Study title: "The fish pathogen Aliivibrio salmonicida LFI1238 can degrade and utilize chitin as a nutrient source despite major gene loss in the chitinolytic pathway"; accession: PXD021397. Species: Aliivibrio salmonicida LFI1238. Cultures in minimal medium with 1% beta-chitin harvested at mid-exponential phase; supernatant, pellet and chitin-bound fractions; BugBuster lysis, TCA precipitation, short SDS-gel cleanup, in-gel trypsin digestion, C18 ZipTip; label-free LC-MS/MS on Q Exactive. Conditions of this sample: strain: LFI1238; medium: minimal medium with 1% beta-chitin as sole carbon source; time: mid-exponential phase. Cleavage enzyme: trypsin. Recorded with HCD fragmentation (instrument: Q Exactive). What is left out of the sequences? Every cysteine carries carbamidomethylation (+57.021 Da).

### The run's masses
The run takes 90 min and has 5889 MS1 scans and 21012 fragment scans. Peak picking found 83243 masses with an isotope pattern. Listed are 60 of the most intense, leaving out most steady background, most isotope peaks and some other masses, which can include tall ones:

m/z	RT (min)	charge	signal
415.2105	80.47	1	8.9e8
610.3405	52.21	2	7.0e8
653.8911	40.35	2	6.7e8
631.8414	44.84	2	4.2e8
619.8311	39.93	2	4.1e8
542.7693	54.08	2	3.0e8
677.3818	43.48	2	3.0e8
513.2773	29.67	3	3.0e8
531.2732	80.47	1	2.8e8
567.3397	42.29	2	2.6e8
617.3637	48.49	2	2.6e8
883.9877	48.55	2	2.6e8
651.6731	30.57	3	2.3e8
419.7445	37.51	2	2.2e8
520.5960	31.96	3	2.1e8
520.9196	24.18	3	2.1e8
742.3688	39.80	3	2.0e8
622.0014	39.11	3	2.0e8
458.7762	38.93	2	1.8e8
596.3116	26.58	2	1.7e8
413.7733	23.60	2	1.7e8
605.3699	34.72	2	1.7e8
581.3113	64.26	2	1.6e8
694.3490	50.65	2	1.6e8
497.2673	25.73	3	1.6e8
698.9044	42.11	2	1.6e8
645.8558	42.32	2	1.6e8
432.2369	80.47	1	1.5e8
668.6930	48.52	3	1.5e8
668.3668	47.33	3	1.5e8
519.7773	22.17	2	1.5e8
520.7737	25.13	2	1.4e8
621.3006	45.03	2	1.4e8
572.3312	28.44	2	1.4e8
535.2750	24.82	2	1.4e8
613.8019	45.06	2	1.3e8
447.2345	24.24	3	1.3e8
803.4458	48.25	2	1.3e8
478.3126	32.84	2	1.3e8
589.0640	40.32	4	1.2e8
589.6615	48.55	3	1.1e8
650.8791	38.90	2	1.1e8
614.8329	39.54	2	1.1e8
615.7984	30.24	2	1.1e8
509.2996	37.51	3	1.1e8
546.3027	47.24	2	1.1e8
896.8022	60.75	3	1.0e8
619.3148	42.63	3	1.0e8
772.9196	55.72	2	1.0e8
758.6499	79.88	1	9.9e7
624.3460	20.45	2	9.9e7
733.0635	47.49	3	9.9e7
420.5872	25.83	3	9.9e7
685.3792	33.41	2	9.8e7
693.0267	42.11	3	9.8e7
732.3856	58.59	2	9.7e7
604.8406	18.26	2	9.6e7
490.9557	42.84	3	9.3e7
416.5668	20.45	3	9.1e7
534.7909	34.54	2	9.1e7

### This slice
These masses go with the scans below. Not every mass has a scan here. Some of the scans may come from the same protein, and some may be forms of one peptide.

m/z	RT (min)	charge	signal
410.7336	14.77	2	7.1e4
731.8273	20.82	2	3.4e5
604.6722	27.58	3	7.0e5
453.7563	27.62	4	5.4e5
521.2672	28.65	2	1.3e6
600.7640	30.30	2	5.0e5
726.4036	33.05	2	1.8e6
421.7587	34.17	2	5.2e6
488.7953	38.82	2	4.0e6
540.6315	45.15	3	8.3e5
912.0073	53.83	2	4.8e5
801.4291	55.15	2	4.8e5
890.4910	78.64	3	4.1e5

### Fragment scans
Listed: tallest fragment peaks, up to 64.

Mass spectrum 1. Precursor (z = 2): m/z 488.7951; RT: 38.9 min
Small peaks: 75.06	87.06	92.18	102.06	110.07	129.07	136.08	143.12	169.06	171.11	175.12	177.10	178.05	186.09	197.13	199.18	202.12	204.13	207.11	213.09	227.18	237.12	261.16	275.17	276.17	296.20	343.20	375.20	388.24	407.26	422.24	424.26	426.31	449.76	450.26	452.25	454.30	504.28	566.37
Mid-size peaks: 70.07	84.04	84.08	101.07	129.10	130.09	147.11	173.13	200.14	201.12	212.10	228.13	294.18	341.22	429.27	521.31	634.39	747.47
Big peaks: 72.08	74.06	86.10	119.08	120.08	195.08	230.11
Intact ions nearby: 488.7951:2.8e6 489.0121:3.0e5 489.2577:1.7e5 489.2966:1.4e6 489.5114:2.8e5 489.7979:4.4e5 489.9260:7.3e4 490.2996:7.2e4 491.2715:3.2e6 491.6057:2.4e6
Fragment assignments: a1 = 74.06; immonium Q-NH3 = 84.04; immonium K-NH3 = 84.08; immonium L/I = 86.10; immonium N = 87.06; immonium Q = 101.07; immonium F = 120.08; y1-H2O = 129.10; y1-NH3 = 130.09; y1 = 147.11; internal LI-CO = 199.18; internal IN-CO = 200.14; a2 = 202.12; b2-H2O = 212.10; b2-NH3 = 213.09; internal LI = 227.18; internal IN = 228.13; b2 = 230.11; y4++ = 261.16; y2-H2O = 276.17; y2 = 294.18; internal LIN = 341.22; b3 = 343.20; internal NLF = 375.20; y3 = 407.26; internal LINL = 454.30; y4-NH3 = 504.28; y4 = 521.31; y5 = 634.39; y6 = 747.47
Leading candidate: TQLINLFK
Conf.: 0.99
From: Probable GTP-binding protein EngB (engB, B6EPK9)

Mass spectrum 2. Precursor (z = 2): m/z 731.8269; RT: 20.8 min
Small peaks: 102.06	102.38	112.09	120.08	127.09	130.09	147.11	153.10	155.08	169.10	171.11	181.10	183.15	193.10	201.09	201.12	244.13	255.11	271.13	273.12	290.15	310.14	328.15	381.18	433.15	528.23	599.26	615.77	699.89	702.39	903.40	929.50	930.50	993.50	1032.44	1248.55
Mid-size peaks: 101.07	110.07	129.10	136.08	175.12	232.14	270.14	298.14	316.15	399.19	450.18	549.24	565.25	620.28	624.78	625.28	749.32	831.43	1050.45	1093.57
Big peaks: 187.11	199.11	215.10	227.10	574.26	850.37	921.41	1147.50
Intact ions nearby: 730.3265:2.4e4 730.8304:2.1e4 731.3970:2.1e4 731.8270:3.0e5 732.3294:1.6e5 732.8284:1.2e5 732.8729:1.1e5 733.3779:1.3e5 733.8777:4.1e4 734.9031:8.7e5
Fragment assignments: immonium E = 102.06; immonium R-NH3 = 112.09; internal AV = 171.11; y1 = 175.12; internal TP-H2O = 181.10; a2 = 187.11; internal TP = 199.11; internal EA = 201.09; internal VT = 201.12; b2 = 215.10; internal PE = 227.10; y2-NH3 = 273.12; y2 = 290.15; b3-H2O = 298.14; internal TPE-H2O = 310.14; b3 = 316.15; internal TPE = 328.15; internal TPEA = 399.19; y3-NH3 = 433.15; y3 = 450.18; internal PEATE = 528.23; y4 = 549.24; y10-H2O++ = 565.25; y10++ = 574.26; internal PEATEA = 599.26; y11-H2O++ = 615.77; y5 = 620.28; y11++ = 624.78; y11++ M+1 = 625.28; y6 = 749.32; y7 = 850.37; y8-H2O = 903.40; y8 = 921.41; y9-H2O = 1032.44; y9 = 1050.45; y10 = 1147.50; y11 = 1248.55
Leading candidate: DVTPEATEAVCDR
Conf.: 0.99
From: Molybdopterin adenylyltransferase (mog, B6ERR6)

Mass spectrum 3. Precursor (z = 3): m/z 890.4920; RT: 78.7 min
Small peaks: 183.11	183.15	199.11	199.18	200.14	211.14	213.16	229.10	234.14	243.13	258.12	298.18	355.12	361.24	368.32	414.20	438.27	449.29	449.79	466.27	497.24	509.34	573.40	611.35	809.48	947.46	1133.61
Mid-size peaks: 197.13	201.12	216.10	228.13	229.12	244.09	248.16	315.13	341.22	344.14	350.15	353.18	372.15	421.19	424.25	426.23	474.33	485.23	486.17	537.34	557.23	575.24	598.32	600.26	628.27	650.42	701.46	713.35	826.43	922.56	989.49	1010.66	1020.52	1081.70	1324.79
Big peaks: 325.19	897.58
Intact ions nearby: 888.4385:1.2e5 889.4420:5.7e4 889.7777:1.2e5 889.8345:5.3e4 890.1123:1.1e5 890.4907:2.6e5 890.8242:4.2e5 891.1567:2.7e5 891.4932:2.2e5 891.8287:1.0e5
Fragment assignments: a2 = 201.12; b2 = 229.12; y2 = 248.16; internal DQA = 315.13; internal PVQ = 325.19; internal QVL = 341.22; b3 = 344.14; y3 = 361.24; internal DQQ = 372.15; internal AVDQ = 414.20; internal YWA = 421.19; internal PVQV = 424.25; internal IPVQ = 438.27; y8++ = 449.29; y8++ M+1 = 449.79; y4 = 474.33; internal LDQQ = 485.23; internal PVQVL = 537.34; y5 = 573.40; b5 = 600.26; internal PVQVLL = 650.42; y6 = 701.46; b6 = 713.35; b7 = 826.43; y8 = 897.58; b8 = 989.49; y9 = 1010.66; y10 = 1081.70; y12 = 1324.79
Leading candidate: DLDQQLIYWAVDQAIPVQVLLTK
Conf.: 0.99
From: Probable GTP-binding protein EngB (engB, B6EPK9)

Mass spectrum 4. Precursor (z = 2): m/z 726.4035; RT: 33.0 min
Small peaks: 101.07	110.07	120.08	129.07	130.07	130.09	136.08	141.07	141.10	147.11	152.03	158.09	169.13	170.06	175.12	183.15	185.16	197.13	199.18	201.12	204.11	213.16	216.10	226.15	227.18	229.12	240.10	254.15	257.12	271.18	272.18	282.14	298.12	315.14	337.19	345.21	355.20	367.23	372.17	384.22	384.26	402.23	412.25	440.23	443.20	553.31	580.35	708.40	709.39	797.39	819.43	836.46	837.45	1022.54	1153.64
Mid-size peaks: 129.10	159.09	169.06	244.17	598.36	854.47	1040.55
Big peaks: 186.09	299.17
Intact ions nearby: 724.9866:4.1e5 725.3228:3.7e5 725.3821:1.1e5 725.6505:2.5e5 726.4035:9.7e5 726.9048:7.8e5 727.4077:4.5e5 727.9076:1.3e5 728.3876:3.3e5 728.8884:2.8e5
Fragment assignments: immonium Q = 101.07; y1-H2O = 129.10; y1-NH3 = 130.09; y1 = 147.11; a2 = 158.09; immonium W = 159.09; b2-NH3 = 169.06; internal PV-CO = 169.13; b2 = 186.09; internal PV = 197.13; internal LL-CO = 199.18; y2-H2O = 226.15; internal LL = 227.18; y2 = 244.17; internal PVG = 254.15; internal QQ = 257.12; a3 = 271.18; b3-NH3 = 282.14; b3 = 299.17; internal WQ = 315.14; y3 = 345.21; y7-NH3++ = 355.20; y4-H2O = 384.22; a4 = 384.26; y4 = 402.23; b4 = 412.25; internal WQQ = 443.20; y6-H2O = 580.35; y6 = 598.36; y7-H2O = 708.40; y7-NH3 = 709.39; y8-H2O = 836.46; y8-NH3 = 837.45; y8 = 854.47; y9-H2O = 1022.54; y9 = 1040.55; y10 = 1153.64
Leading candidate: GQLLWQQPVGTPK
Conf.: 0.99
From: Outer membrane protein assembly factor BamB (yfgL, B6EGZ0)

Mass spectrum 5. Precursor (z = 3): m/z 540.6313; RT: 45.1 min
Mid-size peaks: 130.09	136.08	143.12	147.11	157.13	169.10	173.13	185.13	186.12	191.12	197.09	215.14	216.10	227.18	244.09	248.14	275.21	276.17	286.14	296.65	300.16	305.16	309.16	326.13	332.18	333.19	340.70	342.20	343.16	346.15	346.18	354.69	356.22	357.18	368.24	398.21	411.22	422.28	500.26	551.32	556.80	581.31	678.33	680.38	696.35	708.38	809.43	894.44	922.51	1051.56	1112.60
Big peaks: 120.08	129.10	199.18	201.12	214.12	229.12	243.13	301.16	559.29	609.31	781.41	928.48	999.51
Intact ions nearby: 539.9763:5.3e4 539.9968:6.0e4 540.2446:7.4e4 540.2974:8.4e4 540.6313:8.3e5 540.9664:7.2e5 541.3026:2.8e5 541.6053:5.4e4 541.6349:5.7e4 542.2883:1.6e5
Fragment assignments: y1-H2O = 129.10; y1-NH3 = 130.09; y1 = 147.11; a2 = 186.12; b2-NH3 = 197.09; b2 = 214.12; b3-NH3 = 326.13; y2 = 333.19; b3 = 343.16; internal ELI = 356.22; internal NEL = 357.18; b5-H2O = 551.32; y4 = 559.29; y5-H2O = 678.33; y5 = 696.35; y6 = 809.43; y7 = 922.51; y8 = 1051.56
Leading candidate: VNELIELIHPEWK
Conf.: 0.99
From: Protein YihD (VSAL_I0047, B6ENZ7)

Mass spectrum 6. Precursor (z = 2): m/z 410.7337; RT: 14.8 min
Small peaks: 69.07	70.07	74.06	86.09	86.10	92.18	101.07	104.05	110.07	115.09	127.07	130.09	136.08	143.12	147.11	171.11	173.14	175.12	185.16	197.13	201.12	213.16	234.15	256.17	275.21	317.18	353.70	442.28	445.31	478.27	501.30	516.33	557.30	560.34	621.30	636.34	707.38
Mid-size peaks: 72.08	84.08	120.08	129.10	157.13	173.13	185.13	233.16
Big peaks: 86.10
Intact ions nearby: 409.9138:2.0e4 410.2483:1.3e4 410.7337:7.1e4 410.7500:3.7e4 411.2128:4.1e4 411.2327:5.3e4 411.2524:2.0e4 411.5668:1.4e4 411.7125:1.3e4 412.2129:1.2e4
Fragment assignments: immonium K-NH3 = 84.08; immonium L/I = 86.10; immonium M = 104.05; y1-H2O = 129.10; y1-NH3 = 130.09; y1 = 147.11; a2 = 157.13; b2 = 185.13; y2 = 234.15; b3 = 256.17; y3-CH4SO = 317.18; y5-CH4SO = 501.30; y6 = 636.34; y7 = 707.38
Leading candidate: LAAALM[Oxidation]SK
Conf.: 0.99
From: Outer membrane protein assembly factor BamB (yfgL, B6EGZ0)

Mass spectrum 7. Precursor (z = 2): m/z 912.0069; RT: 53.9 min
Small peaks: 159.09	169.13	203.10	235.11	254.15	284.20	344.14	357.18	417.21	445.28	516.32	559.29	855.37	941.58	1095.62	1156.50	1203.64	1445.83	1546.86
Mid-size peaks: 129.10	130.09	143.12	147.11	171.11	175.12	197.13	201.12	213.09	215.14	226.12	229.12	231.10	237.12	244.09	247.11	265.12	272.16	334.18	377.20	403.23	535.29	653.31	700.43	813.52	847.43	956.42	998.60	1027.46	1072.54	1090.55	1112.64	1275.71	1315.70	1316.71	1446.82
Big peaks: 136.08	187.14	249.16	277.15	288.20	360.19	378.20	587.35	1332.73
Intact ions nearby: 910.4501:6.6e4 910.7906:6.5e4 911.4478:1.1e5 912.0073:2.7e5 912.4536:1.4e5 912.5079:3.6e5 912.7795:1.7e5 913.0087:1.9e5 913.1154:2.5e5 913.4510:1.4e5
Fragment assignments: immonium Y = 136.08; internal IG-CO = 143.12; internal IG = 171.11; y1 = 175.12; internal TI-CO = 187.14; internal TI-H2O = 197.13; internal LD-CO = 201.12; internal TI = 215.14; internal LD = 229.12; internal YT-CO = 237.12; internal YT-H2O = 247.11; a2 = 249.16; internal TIG-H2O = 254.15; internal YT = 265.12; internal TIG = 272.16; b2 = 277.15; y2 = 288.20; internal IGY = 334.18; b3-H2O = 360.19; b3 = 378.20; y3 = 403.23; y4 = 516.32; y5 = 587.35; y6 = 700.43; y7 = 813.52; y8 = 941.58; y9 = 998.60; y10-NH3 = 1095.62; y10 = 1112.64; y11 = 1275.71; y12-NH3 = 1315.70; y12-NH3 M+1 = 1316.71; y12 = 1332.73; y14 = 1546.86
Leading candidate: LYTIGYNGQLIALDLR
Conf.: 0.99
From: Outer membrane protein assembly factor BamB (yfgL, B6EGZ0)
Probable second peptide in the scan: FRELATEVGSLLTYEATSDFETEK/3 at m/z 912.78, with y1 = 147.11; y3 = 377.20; y5 = 653.31; b7 = 847.43; y7 = 855.37; y8 = 956.42; y9 = 1027.46; b10 = 1090.55; y10 = 1156.50; b11 = 1203.64

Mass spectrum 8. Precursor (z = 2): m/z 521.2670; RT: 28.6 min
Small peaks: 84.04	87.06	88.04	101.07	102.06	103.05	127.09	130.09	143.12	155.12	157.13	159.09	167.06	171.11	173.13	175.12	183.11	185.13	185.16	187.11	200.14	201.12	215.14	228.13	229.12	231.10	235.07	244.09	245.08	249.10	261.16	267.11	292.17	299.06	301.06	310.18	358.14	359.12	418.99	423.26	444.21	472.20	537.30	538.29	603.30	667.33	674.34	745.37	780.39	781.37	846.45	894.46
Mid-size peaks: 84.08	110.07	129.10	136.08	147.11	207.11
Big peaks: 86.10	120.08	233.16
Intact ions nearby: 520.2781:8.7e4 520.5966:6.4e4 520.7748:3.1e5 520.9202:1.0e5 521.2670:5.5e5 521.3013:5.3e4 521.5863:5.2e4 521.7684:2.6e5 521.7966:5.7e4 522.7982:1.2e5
Fragment assignments: nothing assigned
Leading candidate: not identified

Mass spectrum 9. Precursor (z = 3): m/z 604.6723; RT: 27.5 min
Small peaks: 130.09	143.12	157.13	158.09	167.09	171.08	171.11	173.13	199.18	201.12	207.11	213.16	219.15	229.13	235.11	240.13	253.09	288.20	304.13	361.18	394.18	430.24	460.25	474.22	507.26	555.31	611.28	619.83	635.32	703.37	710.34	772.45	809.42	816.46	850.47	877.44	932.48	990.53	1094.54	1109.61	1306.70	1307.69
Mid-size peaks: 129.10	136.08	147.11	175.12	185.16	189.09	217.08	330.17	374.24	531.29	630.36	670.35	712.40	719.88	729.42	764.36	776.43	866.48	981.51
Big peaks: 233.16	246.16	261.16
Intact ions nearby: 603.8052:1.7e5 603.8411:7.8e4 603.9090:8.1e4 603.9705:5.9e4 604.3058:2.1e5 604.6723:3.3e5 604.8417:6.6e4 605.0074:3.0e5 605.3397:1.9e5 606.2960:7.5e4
Fragment assignments: internal VA-CO = 143.12; y1-NH3 = 158.09; internal VA = 171.11; internal VT-CO = 173.13; y1 = 175.12; internal LV-CO = 185.16; internal VT = 201.12; internal LV = 213.16; y2-NH3 = 229.13; a2 = 233.16; y2 = 246.16; internal DH = 253.09; b2 = 261.16; y3 = 361.18; b3 = 374.24; y4 = 460.25; internal TEKD = 474.22; y5 = 531.29; y10++ = 555.31; y11++ = 619.83; y6 = 630.36; y12++ = 670.35; y7-NH3 = 712.40; y13++ = 719.88; y7 = 729.42; y14++ = 776.43; y8 = 866.48; y9 = 981.51; y10 = 1109.61
Leading candidate: LFLVTEKDHVVAVDAR
Conf.: 0.99
From: Outer membrane protein assembly factor BamB (yfgL, B6EGZ0)
Probable second peptide in the scan: SELIEQLCSK/2 at m/z 603.81, with y1 = 147.11; b2 = 217.08; b3 = 330.17; y3 = 394.18; y4 = 507.26; y5 = 635.32; y6 = 764.36; y7 = 877.44; y8 = 990.53

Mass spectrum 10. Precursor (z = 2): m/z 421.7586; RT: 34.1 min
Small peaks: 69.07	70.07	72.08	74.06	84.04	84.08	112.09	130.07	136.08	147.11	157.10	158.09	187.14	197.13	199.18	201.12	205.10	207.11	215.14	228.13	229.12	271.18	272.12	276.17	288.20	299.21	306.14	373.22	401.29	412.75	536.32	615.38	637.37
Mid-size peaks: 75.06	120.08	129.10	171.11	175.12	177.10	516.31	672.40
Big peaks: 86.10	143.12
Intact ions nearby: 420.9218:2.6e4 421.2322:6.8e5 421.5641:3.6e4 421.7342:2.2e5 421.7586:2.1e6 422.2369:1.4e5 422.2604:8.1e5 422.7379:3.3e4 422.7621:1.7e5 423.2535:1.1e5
Fragment assignments: immonium V = 72.08; immonium L/I = 86.10; immonium R-NH3 = 112.09; internal GV-CO = 129.10; a2 = 143.12; internal GV = 157.10; y1-NH3 = 158.09; b2 = 171.11; y1 = 175.12; internal DL-CO = 201.12; b3 = 228.13; internal DL = 229.12; y2-NH3 = 271.18; internal GVD = 272.12; y2 = 288.20; y3 = 401.29; p-H2O++ = 412.75; y4 = 516.31; y5 = 615.38; y6 = 672.40
Leading candidate: GIGVDLLR
Conf.: 0.99
From: Probable GTP-binding protein EngB (engB, B6EPK9)

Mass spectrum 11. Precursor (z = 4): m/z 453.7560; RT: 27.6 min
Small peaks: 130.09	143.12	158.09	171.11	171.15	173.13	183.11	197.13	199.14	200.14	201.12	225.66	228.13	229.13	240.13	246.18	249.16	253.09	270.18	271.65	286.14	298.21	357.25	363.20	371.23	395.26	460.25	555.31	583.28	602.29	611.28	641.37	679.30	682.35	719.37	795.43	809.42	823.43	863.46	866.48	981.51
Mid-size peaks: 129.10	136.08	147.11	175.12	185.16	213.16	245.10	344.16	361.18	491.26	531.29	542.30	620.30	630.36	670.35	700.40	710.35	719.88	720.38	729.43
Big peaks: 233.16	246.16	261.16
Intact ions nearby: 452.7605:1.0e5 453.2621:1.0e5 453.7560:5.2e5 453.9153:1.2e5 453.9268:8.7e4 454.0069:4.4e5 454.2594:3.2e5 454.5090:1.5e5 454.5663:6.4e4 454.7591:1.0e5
The same neutral mass as scan 9, in a different charge state and at about the same time. The peaks in common include that scan's y5, y6, y7, y8, y9, y10++, y12++ and y13++.
Fragment assignments: internal VA-CO = 143.12; y1-NH3 = 158.09; internal VA = 171.11; internal VV-CO = 171.15; internal VT-CO = 173.13; y1 = 175.12; internal VT-H2O = 183.11; internal LV-CO = 185.16; internal VV = 199.14; internal VT = 201.12; internal LV = 213.16; y2-NH3 = 229.13; a2 = 233.16; y2 = 246.16; internal DH = 253.09; b2 = 261.16; internal VVA = 270.18; internal AVD = 286.14; y3 = 361.18; y4 = 460.25; y9++ = 491.26; y5 = 531.29; b9++ = 542.30; y10++ = 555.31; y6 = 630.36; b11++ = 641.37; y12++ = 670.35; y13++ = 719.88; y13++ M+1 = 720.38; y7 = 729.43; y8 = 866.48; y9 = 981.51
Leading candidate: LFLVTEKDHVVAVDAR
Conf.: 0.99
From: Outer membrane protein assembly factor BamB (yfgL, B6EGZ0)

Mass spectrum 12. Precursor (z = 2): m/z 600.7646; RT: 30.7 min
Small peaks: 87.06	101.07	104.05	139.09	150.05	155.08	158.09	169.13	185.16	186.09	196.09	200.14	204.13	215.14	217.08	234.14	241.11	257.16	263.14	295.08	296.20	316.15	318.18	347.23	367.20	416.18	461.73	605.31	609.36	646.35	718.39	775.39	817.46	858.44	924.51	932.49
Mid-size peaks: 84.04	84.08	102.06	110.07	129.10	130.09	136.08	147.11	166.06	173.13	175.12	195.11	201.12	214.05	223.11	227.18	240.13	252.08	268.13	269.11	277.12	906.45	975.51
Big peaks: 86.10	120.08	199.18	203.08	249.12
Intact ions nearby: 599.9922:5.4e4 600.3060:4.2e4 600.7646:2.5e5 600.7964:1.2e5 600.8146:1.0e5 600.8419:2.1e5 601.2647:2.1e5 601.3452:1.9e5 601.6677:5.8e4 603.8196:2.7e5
Fragment assignments: immonium E-H2O = 84.04; immonium L/I = 86.10; immonium E = 102.06; immonium M = 104.05; immonium F = 120.08; y1-NH3 = 158.09; y1 = 175.12; b2 = 295.08; y5 = 605.31; y8 = 906.45
Leading candidate: M[Oxidation]M[Oxidation]PGFGELMR
Conf.: 0.90
From: Molybdopterin adenylyltransferase (mog, B6ERR6)

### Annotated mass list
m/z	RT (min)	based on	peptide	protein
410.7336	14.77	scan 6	LAAALM[Oxidation]SK	yfgL
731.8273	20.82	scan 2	DVTPEATEAVCDR	mog
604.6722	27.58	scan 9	LFLVTEKDHVVAVDAR	yfgL
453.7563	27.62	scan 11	LFLVTEKDHVVAVDAR	yfgL
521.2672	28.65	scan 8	unknown	-
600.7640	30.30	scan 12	M[Oxidation]M[Oxidation]PGFGELMR	mog
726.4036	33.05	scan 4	GQLLWQQPVGTPK	yfgL
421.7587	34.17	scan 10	GIGVDLLR	engB
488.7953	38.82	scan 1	TQLINLFK	engB
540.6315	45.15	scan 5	VNELIELIHPEWK	Protein YihD (B6ENZ7)
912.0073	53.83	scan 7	LYTIGYNGQLIALDLR	yfgL
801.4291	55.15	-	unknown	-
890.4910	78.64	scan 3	DLDQQLIYWAVDQAIPVQVLLTK	engB

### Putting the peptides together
- Scans 1, 3 and 10: 3 peptides of Probable GTP-binding protein EngB (engB, B6EPK9). These scans cover residues 72-79, 134-156 and 193-200 of its 224 residues.
- Scans 2 and 12: 2 peptides of Molybdopterin adenylyltransferase (mog, B6ERR6). These scans cover residues 83-105 of its 178 residues.
- Scans 4, 6, 7, 9 and 11: 4 peptides of Outer membrane protein assembly factor BamB (yfgL, B6EGZ0). These scans cover residues 208-228, 250-265 and 288-303 of its 385 residues.